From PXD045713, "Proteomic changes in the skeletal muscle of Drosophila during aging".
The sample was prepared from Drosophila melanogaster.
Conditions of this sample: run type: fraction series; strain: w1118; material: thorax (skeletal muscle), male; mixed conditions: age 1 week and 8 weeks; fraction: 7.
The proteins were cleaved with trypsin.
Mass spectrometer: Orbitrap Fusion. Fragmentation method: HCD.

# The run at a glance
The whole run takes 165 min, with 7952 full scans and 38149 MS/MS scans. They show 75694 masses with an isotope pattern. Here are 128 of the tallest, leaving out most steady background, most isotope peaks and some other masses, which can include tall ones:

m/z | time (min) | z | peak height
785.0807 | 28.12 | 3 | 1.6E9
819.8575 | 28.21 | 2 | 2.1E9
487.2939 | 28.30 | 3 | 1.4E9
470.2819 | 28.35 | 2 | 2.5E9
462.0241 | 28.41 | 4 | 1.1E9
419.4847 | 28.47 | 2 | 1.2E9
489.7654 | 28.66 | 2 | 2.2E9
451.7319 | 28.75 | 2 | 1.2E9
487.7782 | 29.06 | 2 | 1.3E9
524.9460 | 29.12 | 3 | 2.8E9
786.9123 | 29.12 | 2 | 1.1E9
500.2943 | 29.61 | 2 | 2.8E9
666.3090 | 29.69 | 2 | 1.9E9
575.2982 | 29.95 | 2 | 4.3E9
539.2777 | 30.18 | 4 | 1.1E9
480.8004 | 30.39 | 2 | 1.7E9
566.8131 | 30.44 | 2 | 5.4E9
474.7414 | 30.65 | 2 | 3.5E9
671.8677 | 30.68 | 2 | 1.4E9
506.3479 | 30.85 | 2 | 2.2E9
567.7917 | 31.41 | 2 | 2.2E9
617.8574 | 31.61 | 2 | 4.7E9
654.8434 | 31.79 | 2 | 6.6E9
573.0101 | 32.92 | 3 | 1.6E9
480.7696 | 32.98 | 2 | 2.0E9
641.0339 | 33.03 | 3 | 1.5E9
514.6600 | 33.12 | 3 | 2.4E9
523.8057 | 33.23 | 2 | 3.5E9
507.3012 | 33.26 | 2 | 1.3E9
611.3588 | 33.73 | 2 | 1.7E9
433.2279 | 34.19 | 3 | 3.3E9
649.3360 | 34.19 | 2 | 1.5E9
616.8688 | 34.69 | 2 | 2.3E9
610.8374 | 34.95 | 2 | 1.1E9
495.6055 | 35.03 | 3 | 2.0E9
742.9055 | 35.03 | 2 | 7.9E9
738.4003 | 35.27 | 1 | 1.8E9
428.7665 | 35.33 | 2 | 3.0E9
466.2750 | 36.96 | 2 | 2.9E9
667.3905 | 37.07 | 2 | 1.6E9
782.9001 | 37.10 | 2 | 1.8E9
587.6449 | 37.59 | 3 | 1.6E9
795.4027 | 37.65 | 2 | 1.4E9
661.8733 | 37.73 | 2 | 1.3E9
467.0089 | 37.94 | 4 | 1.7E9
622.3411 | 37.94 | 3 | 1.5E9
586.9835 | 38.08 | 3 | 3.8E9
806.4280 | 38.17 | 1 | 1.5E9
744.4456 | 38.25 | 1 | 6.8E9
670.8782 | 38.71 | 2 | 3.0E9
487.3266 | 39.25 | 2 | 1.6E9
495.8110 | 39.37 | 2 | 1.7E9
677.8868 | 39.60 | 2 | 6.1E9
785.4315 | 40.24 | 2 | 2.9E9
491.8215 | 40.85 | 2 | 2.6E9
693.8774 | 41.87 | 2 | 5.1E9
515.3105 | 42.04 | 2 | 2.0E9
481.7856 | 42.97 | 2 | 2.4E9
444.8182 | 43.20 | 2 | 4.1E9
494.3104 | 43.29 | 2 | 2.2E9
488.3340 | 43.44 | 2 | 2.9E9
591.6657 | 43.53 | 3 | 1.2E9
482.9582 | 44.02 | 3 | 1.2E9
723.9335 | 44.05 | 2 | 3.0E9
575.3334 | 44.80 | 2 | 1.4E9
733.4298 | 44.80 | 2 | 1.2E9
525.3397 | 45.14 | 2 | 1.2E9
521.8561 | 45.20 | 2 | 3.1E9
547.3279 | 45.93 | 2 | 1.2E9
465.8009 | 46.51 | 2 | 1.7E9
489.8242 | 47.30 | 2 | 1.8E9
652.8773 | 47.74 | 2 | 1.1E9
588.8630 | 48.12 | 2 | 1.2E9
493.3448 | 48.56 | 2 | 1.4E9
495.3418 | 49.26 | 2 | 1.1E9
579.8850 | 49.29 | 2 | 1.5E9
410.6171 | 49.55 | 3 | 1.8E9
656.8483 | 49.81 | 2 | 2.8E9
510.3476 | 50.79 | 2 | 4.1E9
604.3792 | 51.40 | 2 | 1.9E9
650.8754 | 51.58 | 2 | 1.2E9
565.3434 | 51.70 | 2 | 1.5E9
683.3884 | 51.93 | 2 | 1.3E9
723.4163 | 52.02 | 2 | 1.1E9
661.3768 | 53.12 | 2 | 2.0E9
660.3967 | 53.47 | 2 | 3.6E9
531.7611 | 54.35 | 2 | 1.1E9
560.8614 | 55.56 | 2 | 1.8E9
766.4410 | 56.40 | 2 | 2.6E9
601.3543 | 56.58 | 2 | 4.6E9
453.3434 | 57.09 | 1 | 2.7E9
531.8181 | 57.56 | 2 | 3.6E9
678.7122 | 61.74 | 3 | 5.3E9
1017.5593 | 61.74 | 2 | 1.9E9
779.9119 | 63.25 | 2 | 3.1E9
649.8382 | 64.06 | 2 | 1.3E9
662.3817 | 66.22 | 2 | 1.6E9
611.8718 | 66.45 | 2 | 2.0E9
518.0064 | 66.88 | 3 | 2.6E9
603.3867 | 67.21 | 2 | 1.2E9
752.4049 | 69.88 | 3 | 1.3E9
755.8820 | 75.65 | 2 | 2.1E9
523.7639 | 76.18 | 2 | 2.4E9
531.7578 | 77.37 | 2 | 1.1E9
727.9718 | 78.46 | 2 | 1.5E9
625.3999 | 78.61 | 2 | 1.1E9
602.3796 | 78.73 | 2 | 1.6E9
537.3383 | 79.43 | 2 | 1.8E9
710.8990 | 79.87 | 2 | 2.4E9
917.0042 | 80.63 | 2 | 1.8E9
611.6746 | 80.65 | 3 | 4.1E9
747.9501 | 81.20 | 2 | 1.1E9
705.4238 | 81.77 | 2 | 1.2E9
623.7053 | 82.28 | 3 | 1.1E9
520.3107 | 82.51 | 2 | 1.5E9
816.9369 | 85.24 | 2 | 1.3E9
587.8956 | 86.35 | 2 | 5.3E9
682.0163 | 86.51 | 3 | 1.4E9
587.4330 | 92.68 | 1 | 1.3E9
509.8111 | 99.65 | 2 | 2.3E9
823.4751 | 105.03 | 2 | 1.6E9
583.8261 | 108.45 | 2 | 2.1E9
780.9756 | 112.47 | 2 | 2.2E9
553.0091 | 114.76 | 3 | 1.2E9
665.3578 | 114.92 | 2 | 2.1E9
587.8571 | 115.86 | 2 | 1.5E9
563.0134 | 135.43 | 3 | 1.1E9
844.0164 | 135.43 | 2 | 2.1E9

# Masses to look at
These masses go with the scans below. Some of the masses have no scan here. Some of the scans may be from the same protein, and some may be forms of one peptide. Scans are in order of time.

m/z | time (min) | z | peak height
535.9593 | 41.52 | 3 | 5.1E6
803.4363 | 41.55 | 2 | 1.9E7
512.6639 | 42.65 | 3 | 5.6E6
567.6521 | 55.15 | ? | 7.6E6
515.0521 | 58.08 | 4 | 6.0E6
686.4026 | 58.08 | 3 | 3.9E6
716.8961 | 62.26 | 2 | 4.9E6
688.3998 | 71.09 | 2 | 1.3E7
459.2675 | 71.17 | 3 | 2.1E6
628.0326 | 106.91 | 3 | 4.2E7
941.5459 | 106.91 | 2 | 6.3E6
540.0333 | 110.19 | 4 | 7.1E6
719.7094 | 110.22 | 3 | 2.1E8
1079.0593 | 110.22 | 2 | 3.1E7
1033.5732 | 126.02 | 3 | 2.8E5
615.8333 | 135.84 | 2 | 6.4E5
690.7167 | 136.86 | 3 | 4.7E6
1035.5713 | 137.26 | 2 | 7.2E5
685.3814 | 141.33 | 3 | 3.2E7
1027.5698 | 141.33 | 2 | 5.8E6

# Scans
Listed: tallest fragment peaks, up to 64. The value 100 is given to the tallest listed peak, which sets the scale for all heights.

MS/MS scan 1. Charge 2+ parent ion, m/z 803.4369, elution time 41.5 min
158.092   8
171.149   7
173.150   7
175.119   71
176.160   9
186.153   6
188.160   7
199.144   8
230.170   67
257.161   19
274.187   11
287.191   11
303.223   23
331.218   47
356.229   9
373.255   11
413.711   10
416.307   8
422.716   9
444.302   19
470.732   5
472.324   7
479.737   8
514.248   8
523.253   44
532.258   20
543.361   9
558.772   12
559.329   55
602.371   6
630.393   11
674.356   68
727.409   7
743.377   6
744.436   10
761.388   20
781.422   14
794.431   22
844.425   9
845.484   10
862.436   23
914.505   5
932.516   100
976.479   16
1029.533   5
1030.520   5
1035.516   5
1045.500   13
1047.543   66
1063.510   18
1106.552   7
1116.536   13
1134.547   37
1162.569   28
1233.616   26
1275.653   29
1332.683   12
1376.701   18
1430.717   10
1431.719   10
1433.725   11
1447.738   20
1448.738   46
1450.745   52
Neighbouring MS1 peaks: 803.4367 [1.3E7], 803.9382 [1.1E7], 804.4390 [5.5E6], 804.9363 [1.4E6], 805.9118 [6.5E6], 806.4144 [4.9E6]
Ion assignments: y1 175.119, y2 274.187, y3 373.255, y4 472.324, y5 543.361, y6 630.393, y7 744.436, y8 845.484, y9 932.516, y10 1047.543, y11 1162.569, y12 1275.653, b1 331.218, b2 444.302, b3 559.329, b4 674.356, b5 761.388, b6 862.436, b7 976.479, b8 1063.510, b9 1134.547, b10 1233.616, b11 1332.683, y1-17 158.092, y2-17 257.161, y3-17 356.229, y7-17 727.409, y9-18 914.505, y10-18 1029.533, y10-17 1030.520, b5-18 743.377, b6-18 844.425, b8-18 1045.500, b9-18 1116.536, a1 303.223, a2 416.307, a8 1035.516, a9 1106.552, precursor-18^2 794.431, internal VV-28 171.149, internal VV 199.144, cleaved tag 230.170
Peptide candidates: {"(+229.16)-TLDDSTNSAVVVR": 0.99}
Protein: Dystroglycan 1 (Dg, A0A0C4DHF6)

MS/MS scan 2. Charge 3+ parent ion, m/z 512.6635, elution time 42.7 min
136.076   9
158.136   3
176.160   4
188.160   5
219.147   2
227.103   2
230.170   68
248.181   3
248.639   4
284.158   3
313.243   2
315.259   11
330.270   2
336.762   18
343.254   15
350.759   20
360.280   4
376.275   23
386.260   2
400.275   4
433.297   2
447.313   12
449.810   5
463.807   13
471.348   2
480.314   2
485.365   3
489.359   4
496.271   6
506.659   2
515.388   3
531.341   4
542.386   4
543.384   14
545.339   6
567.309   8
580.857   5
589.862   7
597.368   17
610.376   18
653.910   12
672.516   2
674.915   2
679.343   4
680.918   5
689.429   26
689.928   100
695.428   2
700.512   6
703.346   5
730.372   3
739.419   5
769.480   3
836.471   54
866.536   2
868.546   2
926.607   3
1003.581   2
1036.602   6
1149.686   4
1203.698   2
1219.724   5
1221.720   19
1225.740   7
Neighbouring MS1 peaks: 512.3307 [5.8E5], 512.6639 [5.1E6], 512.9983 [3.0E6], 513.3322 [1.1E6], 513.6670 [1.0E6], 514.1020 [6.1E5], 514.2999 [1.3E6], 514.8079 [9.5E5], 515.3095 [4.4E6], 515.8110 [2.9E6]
Ion assignments: y1 376.275, y2 447.313, y3 610.376, y4 739.419, y5 836.471, y6^2 597.368, b1 343.254, b2 700.512, b2^2 350.759, b4 926.607, b4^2 463.807, b5^2 545.339, b6^2 580.857, a1 315.259, a2 672.516, precursor-18^3 506.659, Y immonium 136.076, cleaved tag 230.170
Peptide candidates: {"(+229.16)-LK(+229.16)PEYAK(+229.16)": 0.99}
Protein: Protein disulfide-isomerase (Q9TWZ1)

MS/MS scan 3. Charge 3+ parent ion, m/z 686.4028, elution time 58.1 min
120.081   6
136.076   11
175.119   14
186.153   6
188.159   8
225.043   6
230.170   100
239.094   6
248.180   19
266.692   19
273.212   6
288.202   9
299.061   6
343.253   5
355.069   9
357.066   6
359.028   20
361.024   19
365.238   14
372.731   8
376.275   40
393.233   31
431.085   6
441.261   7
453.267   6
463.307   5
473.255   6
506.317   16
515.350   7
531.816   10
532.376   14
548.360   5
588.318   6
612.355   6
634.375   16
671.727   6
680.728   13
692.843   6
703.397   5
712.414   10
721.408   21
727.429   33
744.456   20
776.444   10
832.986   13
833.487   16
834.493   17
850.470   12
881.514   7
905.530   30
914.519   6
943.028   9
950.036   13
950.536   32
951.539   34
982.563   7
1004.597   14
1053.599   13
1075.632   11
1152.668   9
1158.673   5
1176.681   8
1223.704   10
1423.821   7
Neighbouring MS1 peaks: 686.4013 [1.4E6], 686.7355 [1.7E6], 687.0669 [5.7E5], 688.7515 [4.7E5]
Ion assignments: y1 376.275, y2 532.376, y2^2 266.692, y4 744.456, y4^2 372.731, y5 881.514, y5^2 441.261, y6 982.563, y7 1053.599, y8 1152.668, y9 1223.704, y9^2 612.355, y11 1423.821, y11^2 712.414, y12^2 776.444, y13^2 832.986, b1 393.233, b2 506.317, b3 634.375, b4 721.408, b5 834.493, b6 905.530, b7 1004.597, b8 1075.632, b9 1176.681, y2-17 515.350, y4-17 727.429, b4-18 703.397, b9-18 1158.673, a1 365.238, precursor-17^3 680.728, Y immonium 136.076, cleaved tag 230.170, y13^2 isotope 833.487
Peptide candidates: {"(+229.16)-YLQSLAVATHPDRK(+229.16)": 0.99}
Protein: Microsomal triacylglycerol transfer protein (Mtp, Q9VIH3)

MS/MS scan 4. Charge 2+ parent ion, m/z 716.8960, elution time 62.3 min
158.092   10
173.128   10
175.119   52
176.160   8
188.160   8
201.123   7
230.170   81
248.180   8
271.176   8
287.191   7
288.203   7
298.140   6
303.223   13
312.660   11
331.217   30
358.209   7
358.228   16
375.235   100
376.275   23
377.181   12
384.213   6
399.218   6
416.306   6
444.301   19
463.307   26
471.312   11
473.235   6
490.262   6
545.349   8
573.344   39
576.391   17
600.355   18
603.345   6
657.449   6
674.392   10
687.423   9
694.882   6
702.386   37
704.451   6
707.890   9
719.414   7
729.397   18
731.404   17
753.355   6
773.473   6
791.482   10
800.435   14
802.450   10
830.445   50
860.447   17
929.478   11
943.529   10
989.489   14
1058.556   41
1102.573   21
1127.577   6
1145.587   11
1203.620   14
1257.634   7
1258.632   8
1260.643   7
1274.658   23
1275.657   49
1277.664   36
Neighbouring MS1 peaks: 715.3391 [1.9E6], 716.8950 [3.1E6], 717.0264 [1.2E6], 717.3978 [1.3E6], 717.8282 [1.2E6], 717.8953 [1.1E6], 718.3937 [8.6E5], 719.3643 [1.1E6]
Ion assignments: y1 175.119, y2 288.203, y3 375.235, y4 490.262, y5 603.345, y6 731.404, y7 860.447, y8 989.489, y9 1102.573, b1 331.217, b2 444.301, b3 573.344, b4 702.386, b5 830.445, b6 943.529, b7 1058.556, b8 1145.587, y1-17 158.092, y2-17 271.176, y3-17 358.209, y4-17 473.235, b8-18 1127.577, a1 303.223, a2 416.306, a3 545.349, a4 674.392, a5 802.450, precursor-18^2 707.890, internal SL-28 173.128, internal SL 201.123, cleaved tag 230.170
Peptide candidates: {"(+229.16)-TLEEQIDSLR": 0.99}
Protein: Kinesin heavy chain (Khc, P17210)

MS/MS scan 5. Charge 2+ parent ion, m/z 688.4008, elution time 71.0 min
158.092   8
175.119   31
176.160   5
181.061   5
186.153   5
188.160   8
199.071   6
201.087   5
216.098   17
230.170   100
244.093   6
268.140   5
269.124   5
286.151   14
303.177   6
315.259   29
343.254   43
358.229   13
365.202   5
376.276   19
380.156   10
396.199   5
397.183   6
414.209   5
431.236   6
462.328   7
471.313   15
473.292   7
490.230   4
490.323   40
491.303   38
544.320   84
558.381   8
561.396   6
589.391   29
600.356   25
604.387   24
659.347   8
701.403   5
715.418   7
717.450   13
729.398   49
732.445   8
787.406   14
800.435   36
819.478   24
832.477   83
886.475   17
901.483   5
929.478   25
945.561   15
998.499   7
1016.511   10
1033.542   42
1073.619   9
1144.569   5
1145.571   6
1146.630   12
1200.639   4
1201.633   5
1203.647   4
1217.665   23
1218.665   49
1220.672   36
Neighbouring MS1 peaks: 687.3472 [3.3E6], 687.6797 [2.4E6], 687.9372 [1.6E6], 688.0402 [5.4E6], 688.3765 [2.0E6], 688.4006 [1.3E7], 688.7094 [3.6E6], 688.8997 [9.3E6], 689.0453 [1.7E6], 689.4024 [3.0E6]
Ion assignments: y1 175.119, y2 303.177, y3 431.236, y4 544.320, y5 659.347, y6 787.406, y7 886.475, y8 1033.542, b1 343.254, b2 490.323, b3 589.391, b4 717.450, b5 832.477, b6 945.561, b7 1073.619, y1-17 158.092, y2-17 286.151, y3-17 414.209, y8-17 1016.511, a1 315.259, a2 462.328, a3 561.396, internal QD-28 216.098, internal QD 244.093, internal FVQD 490.230, cleaved tag 230.170
Peptide candidates: {"(+229.16)-LFVQDLQQR": 0.99}
Protein: Kinesin heavy chain (Khc, P17210)

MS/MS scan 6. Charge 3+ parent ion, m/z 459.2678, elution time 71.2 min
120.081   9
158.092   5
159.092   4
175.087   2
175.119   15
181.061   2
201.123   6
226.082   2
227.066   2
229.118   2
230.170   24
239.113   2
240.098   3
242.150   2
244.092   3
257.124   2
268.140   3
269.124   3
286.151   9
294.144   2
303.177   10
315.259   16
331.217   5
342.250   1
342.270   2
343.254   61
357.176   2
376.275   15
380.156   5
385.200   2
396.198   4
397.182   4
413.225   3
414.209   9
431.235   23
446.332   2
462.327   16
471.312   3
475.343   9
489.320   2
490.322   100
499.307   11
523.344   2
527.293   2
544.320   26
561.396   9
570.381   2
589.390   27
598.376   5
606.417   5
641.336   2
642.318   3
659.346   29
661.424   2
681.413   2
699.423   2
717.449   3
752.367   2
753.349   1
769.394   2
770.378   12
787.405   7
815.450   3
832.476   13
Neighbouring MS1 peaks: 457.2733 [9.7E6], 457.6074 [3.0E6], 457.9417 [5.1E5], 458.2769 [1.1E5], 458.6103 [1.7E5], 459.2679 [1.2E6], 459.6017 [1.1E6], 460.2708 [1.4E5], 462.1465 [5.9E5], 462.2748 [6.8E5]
Same neutral mass as scan 5, in a different charge state and at about the same time. Recurring here: that scan's b4, b5, y1, y2, y3, y4, y5 and y6.
Ion assignments: y1 175.119, y2 303.177, y3 431.235, y4 544.320, y5 659.346, y6 787.405, b1 343.254, b2 490.322, b3 589.390, b4 717.449, b5 832.476, y1-17 158.092, y2-17 286.151, y3-18 413.225, y3-17 414.209, y4-17 527.293, y5-18 641.336, y5-17 642.318, y6-18 769.394, y6-17 770.378, y6-18^2 385.200, b5-17 815.450, a1 315.259, a2 462.327, a3 561.396, internal DL-28 201.123, internal DL 229.118, internal LQ 242.150, internal QD 244.092, internal QQ 257.124, internal QDL 357.176, F immonium 120.081, cleaved tag 230.170
Peptide candidates: {"(+229.16)-LFVQDLQQR": 0.99}
Protein: Kinesin heavy chain (Khc, P17210)

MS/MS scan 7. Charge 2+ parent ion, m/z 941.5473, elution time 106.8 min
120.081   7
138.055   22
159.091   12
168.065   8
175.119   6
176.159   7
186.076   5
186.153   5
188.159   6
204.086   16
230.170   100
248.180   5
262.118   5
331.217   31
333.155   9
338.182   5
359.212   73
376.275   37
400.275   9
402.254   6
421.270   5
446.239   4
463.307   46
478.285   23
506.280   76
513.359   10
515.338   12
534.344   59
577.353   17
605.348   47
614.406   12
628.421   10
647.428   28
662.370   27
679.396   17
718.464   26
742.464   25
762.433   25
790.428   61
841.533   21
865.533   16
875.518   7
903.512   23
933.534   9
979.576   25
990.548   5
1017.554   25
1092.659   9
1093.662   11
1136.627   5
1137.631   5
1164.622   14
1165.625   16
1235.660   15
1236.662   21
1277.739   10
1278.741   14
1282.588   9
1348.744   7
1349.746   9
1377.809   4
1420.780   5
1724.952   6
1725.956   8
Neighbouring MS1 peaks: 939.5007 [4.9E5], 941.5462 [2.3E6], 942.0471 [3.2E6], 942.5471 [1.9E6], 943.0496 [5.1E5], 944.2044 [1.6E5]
Ion assignments: y1 376.275, y2 463.307, y3 534.344, y4 647.428, y5 718.464, y6 865.533, y7 979.576, y8 1092.659, y10 1277.739, b1 359.212, b2 506.280, b3 605.348, b4 662.370, b5 790.428, b6 903.512, b7 1017.554, b8 1164.622, b9 1235.660, b10 1348.744, a1 331.217, a2 478.285, a3 577.353, a5 762.433, a6 875.518, a8 1136.627, internal NF 262.118, internal NFA 333.155, internal INFA 446.239, F immonium 120.081, cleaved tag 230.170, y8 isotope 1093.662, a8 isotope 1137.631, b8 isotope 1165.625, b9 isotope 1236.662, y10 isotope 1278.741, b10 isotope 1349.746
Peptide candidates: {"(+229.16)-EFVGQINFAIASK(+229.16)": 0.99}
Protein: Protein disulfide-isomerase (Q9TWZ1)

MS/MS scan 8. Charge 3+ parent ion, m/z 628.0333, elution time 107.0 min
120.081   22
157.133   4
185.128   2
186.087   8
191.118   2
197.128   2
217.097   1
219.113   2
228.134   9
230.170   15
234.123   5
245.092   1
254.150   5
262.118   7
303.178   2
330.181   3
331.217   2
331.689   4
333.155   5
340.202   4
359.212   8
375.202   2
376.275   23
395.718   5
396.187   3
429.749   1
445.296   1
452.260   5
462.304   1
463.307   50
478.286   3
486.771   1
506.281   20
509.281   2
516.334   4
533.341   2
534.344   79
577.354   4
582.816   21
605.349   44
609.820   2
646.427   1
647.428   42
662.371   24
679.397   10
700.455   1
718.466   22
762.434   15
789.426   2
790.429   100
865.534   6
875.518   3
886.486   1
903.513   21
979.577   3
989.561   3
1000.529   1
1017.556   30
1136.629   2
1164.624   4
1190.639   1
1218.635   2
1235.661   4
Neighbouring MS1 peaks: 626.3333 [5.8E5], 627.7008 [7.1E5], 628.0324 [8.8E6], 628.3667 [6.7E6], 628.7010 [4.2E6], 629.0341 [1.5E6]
Same neutral mass as scan 7, in a different charge state and at about the same time. Recurring here: scan 7's b9, y1, y2, y3, y4, y5, y6 and y7.
Ion assignments: y1 376.275, y2 463.307, y3 534.344, y4 647.428, y5 718.466, y6 865.534, y7 979.577, b1 359.212, b2 506.281, b3 605.349, b4 662.371, b5 790.429, b6 903.513, b7 1017.556, b8 1164.624, b9 1235.661, y2-18 445.296, y3-18 516.334, y5-18 700.455, b6-17 886.486, b7-17 1000.529, b9-17 1218.635, a1 331.217, a2 478.286, a3 577.354, a5 762.434, a6 875.518, a7 989.561, a8 1136.629, internal AI-28 157.133, internal AI 185.128, internal GQ 186.087, internal FA-28 191.118, internal FA 219.113, internal IN 228.134, internal NF-28 234.123, internal NF 262.118, internal NFA 333.155, internal INF 375.202, F immonium 120.081, cleaved tag 230.170
Peptide candidates: {"(+229.16)-EFVGQINFAIASK(+229.16)": 0.99}
Protein: Protein disulfide-isomerase (Q9TWZ1)

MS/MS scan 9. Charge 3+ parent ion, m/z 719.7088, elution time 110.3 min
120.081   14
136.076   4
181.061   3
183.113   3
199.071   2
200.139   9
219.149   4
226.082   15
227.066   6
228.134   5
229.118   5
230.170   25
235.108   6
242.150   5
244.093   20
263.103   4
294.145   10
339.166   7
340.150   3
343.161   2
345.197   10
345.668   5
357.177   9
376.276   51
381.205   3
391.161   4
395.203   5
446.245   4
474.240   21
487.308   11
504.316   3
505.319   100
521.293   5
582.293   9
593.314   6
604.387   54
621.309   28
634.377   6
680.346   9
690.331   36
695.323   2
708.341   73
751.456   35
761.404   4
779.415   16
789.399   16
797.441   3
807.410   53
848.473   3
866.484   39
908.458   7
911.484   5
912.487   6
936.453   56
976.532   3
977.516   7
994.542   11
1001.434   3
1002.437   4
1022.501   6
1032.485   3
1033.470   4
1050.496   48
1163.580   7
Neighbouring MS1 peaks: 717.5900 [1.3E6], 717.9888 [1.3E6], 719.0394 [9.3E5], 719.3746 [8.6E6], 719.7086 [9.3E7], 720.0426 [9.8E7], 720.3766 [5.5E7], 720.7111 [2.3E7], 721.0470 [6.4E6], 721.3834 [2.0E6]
Ion assignments: y1 376.276, y2 505.319, y3 604.387, y4 751.456, y5 866.484, y6 994.542, b1 345.197, b2 474.240, b3 621.309, b4 708.341, b5 807.410, b6 936.453, b7 1050.496, b8 1163.580, y2-18 487.308, y5-18 848.473, y6-18 976.532, y6-17 977.516, b4-18 690.331, b5-18 789.399, b7-18 1032.485, b7-17 1033.470, a2 446.245, a3 593.314, a4 680.346, a5 779.415, a6 908.458, a7 1022.501, internal NL-28 200.139, internal EN-18 226.082, internal NL 228.134, internal VE 229.118, internal FS 235.108, internal LQ 242.150, internal EN 244.093, internal DF 263.103, internal ENL-18 339.166, internal VEN 343.161, internal ENL 357.177, internal QDF 391.161, F immonium 120.081, cleaved tag 230.170
Peptide candidates: {"(+229.16)-DEFSVENLQDFVEK(+229.16)": 0.99}
Protein: Protein disulfide-isomerase (Q9TWZ1)

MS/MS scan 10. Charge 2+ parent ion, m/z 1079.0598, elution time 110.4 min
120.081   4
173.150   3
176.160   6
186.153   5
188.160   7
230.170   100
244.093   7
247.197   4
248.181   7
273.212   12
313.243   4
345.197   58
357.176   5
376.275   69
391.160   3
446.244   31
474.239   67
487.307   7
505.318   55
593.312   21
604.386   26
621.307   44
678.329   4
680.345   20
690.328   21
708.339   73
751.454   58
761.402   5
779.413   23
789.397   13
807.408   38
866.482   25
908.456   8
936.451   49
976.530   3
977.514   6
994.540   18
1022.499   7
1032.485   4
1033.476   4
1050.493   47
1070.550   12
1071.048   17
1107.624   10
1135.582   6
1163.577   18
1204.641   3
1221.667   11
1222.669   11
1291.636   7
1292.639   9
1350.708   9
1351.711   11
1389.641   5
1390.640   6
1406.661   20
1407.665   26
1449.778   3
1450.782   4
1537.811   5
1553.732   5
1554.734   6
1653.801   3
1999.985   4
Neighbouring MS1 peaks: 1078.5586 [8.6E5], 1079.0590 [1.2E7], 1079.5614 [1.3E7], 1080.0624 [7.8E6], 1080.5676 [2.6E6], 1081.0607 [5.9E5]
Same neutral mass as scan 9, at another charge and at about the same time. Shared peaks include scan 9's b7, b8, y1, y2, y3, y4, y5 and y6.
Ion assignments: y1 376.275, y2 505.318, y3 604.386, y4 751.454, y5 866.482, y6 994.540, y7 1107.624, y8 1221.667, y9 1350.708, y10 1449.778, b1 345.197, b2 474.239, b3 621.307, b4 708.339, b5 807.408, b6 936.451, b7 1050.493, b8 1163.577, b9 1291.636, b10 1406.661, b11 1553.732, y2-18 487.307, y6-18 976.530, y6-17 977.514, y8-17 1204.641, b4-18 690.328, b5-18 789.397, b7-18 1032.485, b7-17 1033.476, b10-17 1389.641, a2 446.244, a3 593.312, a4 680.345, a5 779.413, a6 908.456, a7 1022.499, a8 1135.582, precursor-17^2 1070.550, internal EN 244.093, internal ENL 357.176, internal QDF 391.160, F immonium 120.081, cleaved tag 230.170, precursor-17^2 isotope 1071.048, y8 isotope 1222.669, b9 isotope 1292.639, y9 isotope 1351.711, b10-17 isotope 1390.640, b10 isotope 1407.665, y10 isotope 1450.782, b11 isotope 1554.734
Peptide candidates: {"(+229.16)-DEFSVENLQDFVEK(+229.16)": 0.99}
Protein: Protein disulfide-isomerase (Q9TWZ1)

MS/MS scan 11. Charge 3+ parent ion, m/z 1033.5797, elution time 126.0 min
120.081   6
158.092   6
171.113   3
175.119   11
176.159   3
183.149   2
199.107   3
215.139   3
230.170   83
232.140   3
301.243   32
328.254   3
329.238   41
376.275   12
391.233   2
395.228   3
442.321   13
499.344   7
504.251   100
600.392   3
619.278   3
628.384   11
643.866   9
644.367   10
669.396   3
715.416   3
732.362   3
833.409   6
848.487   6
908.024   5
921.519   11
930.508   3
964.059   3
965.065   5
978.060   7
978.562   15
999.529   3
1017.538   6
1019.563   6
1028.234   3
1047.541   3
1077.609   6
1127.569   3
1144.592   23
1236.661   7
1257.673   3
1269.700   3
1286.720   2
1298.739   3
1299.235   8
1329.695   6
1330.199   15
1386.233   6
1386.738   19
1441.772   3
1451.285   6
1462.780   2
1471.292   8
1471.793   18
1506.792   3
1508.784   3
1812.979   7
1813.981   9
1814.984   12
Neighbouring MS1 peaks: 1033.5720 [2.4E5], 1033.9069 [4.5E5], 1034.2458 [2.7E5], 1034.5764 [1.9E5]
Ion assignments: y1 175.119, y2 232.140, y5 504.251, y6 619.278, y7 732.362, y8 833.409, y10 1047.541, y11 1144.592, y12 1257.673, y17 1812.979, b1 329.238, b2 442.321, b3 499.344, b4 628.384, b5 715.416, b7 930.508, b8 1017.538, b10 1286.720, b10^2 643.866, b15^2 921.519, b16^2 978.060, y1-17 158.092, y11-17 1127.569, y13-18 1386.738, b8-18 999.529, b10-17 1269.700, a1 301.243, a4 600.392, internal IG 171.113, internal PT 199.107, internal IT 215.139, internal PPITFI 669.396, F immonium 120.081, cleaved tag 230.170, b10^2 isotope 644.367, b16^2 isotope 978.562, y17 isotope 1813.981, y17 2nd isotope 1814.984
Peptide candidates: {"(+229.16)-VIGESTNSLRPPITFIPTITIDGSQGR": 0.90}
Protein: Uncharacterized protein, isoform B (Dmel\CG41378, A0A0C4DHN2)

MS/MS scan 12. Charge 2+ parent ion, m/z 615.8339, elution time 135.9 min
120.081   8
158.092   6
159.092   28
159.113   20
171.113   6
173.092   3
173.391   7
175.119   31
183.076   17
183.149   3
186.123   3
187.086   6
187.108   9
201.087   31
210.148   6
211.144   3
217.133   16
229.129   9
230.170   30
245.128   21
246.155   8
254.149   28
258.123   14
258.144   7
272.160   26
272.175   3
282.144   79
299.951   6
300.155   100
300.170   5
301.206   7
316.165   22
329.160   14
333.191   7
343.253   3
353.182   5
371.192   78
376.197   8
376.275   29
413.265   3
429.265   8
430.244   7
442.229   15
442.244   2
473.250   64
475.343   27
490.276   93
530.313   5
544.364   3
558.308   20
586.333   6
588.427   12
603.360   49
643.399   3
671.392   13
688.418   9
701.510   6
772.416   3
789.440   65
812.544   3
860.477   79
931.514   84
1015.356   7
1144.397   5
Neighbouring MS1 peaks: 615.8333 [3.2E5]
Ion assignments: y1 175.119, y2 246.155, y4 490.276, y5 603.360, y6 789.440, y7 860.477, y8 931.514, b2 201.087, b3 300.155, b4 371.192, b5 442.229, y1-17 158.092, y2-17 229.129, y3-17 376.197, y4-17 473.250, y5-17 586.333, y6-17 772.416, b2-18 183.076, b3-18 282.144, b4-18 353.182, a2 173.092, a3 272.160, internal SV-28 159.113, internal VA 171.113, internal LP-28 183.149, internal SV 187.108, internal LP 211.144, internal PF-28 217.133, internal PF 245.128, internal AW 258.123, internal SVA 258.144, internal WL-28 272.175, internal WL 300.170, internal PFA 316.165, internal AAW 329.160, internal AAWL 442.244, F immonium 120.081, W immonium 159.092
Peptide candidates: {"(+42.01)-ASVAAWLPFAR": 0.99}
Protein: Potassium voltage-gated channel protein Shal (Shal, P17971)

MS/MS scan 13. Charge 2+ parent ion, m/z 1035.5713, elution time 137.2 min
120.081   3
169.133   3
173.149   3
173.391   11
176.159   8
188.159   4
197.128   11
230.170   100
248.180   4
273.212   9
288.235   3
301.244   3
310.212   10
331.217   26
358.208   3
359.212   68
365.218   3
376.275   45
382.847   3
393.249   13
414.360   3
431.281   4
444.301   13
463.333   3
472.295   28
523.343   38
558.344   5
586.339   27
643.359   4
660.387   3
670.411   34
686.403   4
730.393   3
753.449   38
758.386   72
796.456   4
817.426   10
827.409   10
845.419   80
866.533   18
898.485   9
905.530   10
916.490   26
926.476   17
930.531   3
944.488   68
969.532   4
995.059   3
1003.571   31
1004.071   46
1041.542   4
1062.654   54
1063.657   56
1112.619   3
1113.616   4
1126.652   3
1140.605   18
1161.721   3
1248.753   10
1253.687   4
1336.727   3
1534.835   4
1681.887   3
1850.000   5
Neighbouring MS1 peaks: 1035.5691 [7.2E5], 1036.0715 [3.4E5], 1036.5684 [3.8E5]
Ion assignments: y1 376.275, y2 523.343, y3 670.411, y5 930.531, y7 1126.652, b1 359.212, b2 472.295, b3 586.339, b4 643.359, b5 758.386, b6 845.419, b7 944.488, b8 1041.542, b9 1140.605, b10 1253.687, y4-64 753.449, y5-64 866.533, y7-64 1062.654, y8-64 1161.721, y9-64 1248.753, y12-64 1534.835, b6-18 827.409, b7-18 926.476, b11-64 1336.727, a1 331.217, a2 444.301, a3 558.344, a5 730.393, a6 817.426, a7 916.490, a9 1112.619, precursor-64^2 1003.571, internal VP-28 169.133, internal VP 197.128, internal PVL 310.212, F immonium 120.081, cleaved tag 230.170, precursor-64^2 isotope 1004.071, y7-64 isotope 1063.657, a9 isotope 1113.616
Peptide candidates: {"(+229.16)-EINGDSVPVLM(+15.99)FFK(+229.16)": 0.99}
Protein: Translationally-controlled tumor protein homolog (Tctp, Q9VGS2)

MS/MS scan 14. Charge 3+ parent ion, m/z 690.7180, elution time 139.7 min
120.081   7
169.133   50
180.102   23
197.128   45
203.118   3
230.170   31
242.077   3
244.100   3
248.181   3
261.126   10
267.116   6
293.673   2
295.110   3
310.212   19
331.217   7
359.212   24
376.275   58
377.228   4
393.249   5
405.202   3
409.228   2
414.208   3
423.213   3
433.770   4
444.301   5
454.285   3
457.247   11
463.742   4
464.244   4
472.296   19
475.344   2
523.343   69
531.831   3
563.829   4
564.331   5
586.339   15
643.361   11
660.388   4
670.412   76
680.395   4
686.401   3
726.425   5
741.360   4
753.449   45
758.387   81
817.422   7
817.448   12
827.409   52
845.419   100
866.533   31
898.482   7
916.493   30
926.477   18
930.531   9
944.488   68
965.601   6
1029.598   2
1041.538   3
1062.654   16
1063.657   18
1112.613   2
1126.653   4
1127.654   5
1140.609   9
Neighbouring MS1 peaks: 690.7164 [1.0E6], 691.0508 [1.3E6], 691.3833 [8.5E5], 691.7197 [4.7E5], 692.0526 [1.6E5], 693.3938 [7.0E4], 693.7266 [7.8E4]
The same neutral mass as scan 13, at another charge, but 2 min later. Shared peaks include scan 13's b7, b8, b9, y1, y2, y3, y5 and y7.
Ion assignments: y1 376.275, y2 523.343, y3 670.412, y4 817.448, y4^2 409.228, y5 930.531, y6 1029.598, y7 1126.653, y7^2 563.829, b1 359.212, b2 472.296, b3 586.339, b4 643.361, b5 758.387, b6 845.419, b7 944.488, b8 1041.538, b9 1140.609, y4-64 753.449, y4-64^2 377.228, y5-64 866.533, y6-64 965.601, y7-64 1062.654, y7-64^2 531.831, b2-18 454.285, b5-17 741.360, b6-18 827.409, b7-18 926.477, a1 331.217, a2 444.301, a6 817.422, a7 916.493, a9 1112.613, internal VP-28 169.133, internal VP 197.128, internal LM(+15.99) 261.126, internal M(+15.99)F-28 267.116, internal M(+15.99)F 295.110, internal PVL 310.212, internal PVLM(+15.99) 457.247, F immonium 120.081, cleaved tag 230.170, y7^2 isotope 564.331, y7-64 isotope 1063.657, y7 isotope 1127.654
Peptide candidates: {"(+229.16)-EINGDSVPVLM(+15.99)FFK(+229.16)": 0.99}
Protein: Translationally-controlled tumor protein homolog (Tctp, Q9VGS2)

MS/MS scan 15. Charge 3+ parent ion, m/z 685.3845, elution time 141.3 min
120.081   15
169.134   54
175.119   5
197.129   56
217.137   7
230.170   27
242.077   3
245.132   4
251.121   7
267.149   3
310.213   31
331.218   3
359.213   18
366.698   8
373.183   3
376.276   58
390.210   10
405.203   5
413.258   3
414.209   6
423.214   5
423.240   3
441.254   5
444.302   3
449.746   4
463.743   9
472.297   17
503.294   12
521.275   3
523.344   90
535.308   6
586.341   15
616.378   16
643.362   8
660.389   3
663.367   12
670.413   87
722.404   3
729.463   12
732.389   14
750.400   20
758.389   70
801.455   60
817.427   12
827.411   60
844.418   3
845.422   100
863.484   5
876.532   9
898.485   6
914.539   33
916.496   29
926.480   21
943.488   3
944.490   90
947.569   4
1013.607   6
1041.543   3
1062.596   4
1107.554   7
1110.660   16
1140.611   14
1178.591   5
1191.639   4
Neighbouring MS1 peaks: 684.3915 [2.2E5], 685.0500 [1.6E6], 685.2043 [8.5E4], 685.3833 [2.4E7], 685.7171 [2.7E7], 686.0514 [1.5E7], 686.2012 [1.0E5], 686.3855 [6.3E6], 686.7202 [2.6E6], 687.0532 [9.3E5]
Against scan 13, this peptide measures about 16.00 Da lighter. Recurring here: scan 13's b5, b6, b7, b8, b9, y1, y2 and y3. Moved by the same mass: that scan's y5 to 914.539, y7 to 1110.660.
Ion assignments: y1 376.276, y2 523.344, y3 670.413, y4 801.455, y5 914.539, y6 1013.607, y7 1110.660, b1 359.213, b2 472.297, b3 586.341, b4 643.362, b5 758.389, b6 845.422, b7 944.490, b8 1041.543, b9 1140.611, b6-18 827.411, b7-18 926.480, a1 331.218, a2 444.302, a6 817.427, a7 916.496, internal VP-28 169.134, internal VP 197.129, internal LM-28 217.137, internal LM 245.132, internal PVL 310.213, internal PVLM 441.254, F immonium 120.081, cleaved tag 230.170
Peptide candidates: {"(+229.16)-EINGDSVPVLMFFK(+229.16)": 0.99}
Protein: Translationally-controlled tumor protein homolog (Tctp, Q9VGS2)

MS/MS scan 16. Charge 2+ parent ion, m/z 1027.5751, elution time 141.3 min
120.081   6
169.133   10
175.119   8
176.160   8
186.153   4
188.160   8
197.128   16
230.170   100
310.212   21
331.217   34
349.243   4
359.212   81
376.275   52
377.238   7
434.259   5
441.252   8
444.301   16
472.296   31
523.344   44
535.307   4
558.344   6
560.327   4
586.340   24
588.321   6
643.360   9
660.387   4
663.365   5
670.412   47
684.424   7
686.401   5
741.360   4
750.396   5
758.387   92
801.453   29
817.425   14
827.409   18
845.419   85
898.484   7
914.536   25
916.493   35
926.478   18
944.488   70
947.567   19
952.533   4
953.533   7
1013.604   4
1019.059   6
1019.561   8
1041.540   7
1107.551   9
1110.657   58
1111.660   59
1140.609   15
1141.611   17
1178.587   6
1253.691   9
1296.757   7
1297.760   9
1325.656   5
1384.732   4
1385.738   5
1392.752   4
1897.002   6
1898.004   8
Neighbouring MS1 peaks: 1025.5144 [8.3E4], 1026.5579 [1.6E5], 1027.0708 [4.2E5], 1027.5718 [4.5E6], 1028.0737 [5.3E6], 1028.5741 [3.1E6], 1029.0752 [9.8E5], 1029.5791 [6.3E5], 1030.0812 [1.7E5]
Same neutral mass as scan 15, at another charge and at about the same time. Recurring here: that scan's b9, y1, y2, y3, y4, y5, y6 and y7.
Ion assignments: y1 376.275, y2 523.344, y3 670.412, y4 801.453, y5 914.536, y6 1013.604, y7 1110.657, y9 1296.757, b1 359.212, b2 472.296, b3 586.340, b4 643.360, b5 758.387, b6 845.419, b7 944.488, b8 1041.540, b9 1140.609, b10 1253.691, b11 1384.732, b5-17 741.360, b6-18 827.409, b7-18 926.478, a1 331.217, a2 444.301, a3 558.344, a6 817.425, a7 916.493, precursor-17^2 1019.059, internal VP-28 169.133, internal VP 197.128, internal PVL 310.212, internal PVLM 441.252, internal PVLMF 588.321, F immonium 120.081, cleaved tag 230.170, precursor-17^2 isotope 1019.561, y7 isotope 1111.660, b9 isotope 1141.611, y9 isotope 1297.760, b11 isotope 1385.738
Peptide candidates: {"(+229.16)-EINGDSVPVLMFFK(+229.16)": 0.99}
Protein: Translationally-controlled tumor protein homolog (Tctp, Q9VGS2)

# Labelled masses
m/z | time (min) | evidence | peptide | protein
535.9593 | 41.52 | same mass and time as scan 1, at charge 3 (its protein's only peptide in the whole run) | (+229.16)-TLDDSTNSAVVVR | Dystroglycan 1 (A0A0C4DHF6) (rests on one peptide)
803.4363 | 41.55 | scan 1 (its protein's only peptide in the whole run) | (+229.16)-TLDDSTNSAVVVR | Dystroglycan 1 (A0A0C4DHF6) (rests on one peptide)
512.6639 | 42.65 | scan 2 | (+229.16)-LK(+229.16)PEYAK(+229.16) | Protein disulfide-isomerase (Q9TWZ1)
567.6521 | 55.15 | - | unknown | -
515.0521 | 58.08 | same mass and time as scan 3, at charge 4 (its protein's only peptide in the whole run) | (+229.16)-YLQSLAVATHPDRK(+229.16) | Mtp (rests on one peptide)
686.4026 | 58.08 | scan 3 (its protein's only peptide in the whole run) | (+229.16)-YLQSLAVATHPDRK(+229.16) | Mtp (rests on one peptide)
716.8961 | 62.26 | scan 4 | (+229.16)-TLEEQIDSLR | Khc
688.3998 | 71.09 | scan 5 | (+229.16)-LFVQDLQQR | Khc
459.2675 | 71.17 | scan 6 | (+229.16)-LFVQDLQQR | Khc
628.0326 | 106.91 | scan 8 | (+229.16)-EFVGQINFAIASK(+229.16) | Protein disulfide-isomerase (Q9TWZ1)
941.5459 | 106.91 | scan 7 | (+229.16)-EFVGQINFAIASK(+229.16) | Protein disulfide-isomerase (Q9TWZ1)
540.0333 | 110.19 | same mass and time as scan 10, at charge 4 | (+229.16)-DEFSVENLQDFVEK(+229.16) | Protein disulfide-isomerase (Q9TWZ1)
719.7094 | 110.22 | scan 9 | (+229.16)-DEFSVENLQDFVEK(+229.16) | Protein disulfide-isomerase (Q9TWZ1)
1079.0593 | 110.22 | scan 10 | (+229.16)-DEFSVENLQDFVEK(+229.16) | Protein disulfide-isomerase (Q9TWZ1)
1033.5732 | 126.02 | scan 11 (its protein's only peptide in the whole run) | (+229.16)-VIGESTNSLRPPITFIPTITIDGSQGR | Uncharacterized protein, isoform B (A0A0C4DHN2) (rests on one peptide)
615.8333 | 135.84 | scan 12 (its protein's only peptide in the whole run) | (+42.01)-ASVAAWLPFAR | Shal (rests on one peptide)
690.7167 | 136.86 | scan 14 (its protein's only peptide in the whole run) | (+229.16)-EINGDSVPVLM(+15.99)FFK(+229.16) | Tctp (rests on one peptide)
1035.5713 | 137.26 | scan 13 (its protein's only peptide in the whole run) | (+229.16)-EINGDSVPVLM(+15.99)FFK(+229.16) | Tctp (rests on one peptide)
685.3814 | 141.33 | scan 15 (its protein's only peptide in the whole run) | (+229.16)-EINGDSVPVLMFFK(+229.16) | Tctp (rests on one peptide)
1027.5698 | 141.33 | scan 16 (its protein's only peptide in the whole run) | (+229.16)-EINGDSVPVLMFFK(+229.16) | Tctp (rests on one peptide)

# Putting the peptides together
- Scans 2, 7, 8, 9 and 10: 3 peptides of Protein disulfide-isomerase (Q9TWZ1). These scans cover residues 57-63, 283-295 and 330-343 of its 489 residues.
- Scans 4, 5 and 6: 2 peptides of Kinesin heavy chain (Khc, P17210). These scans cover residues 683-692 and 823-831 of its 975 residues.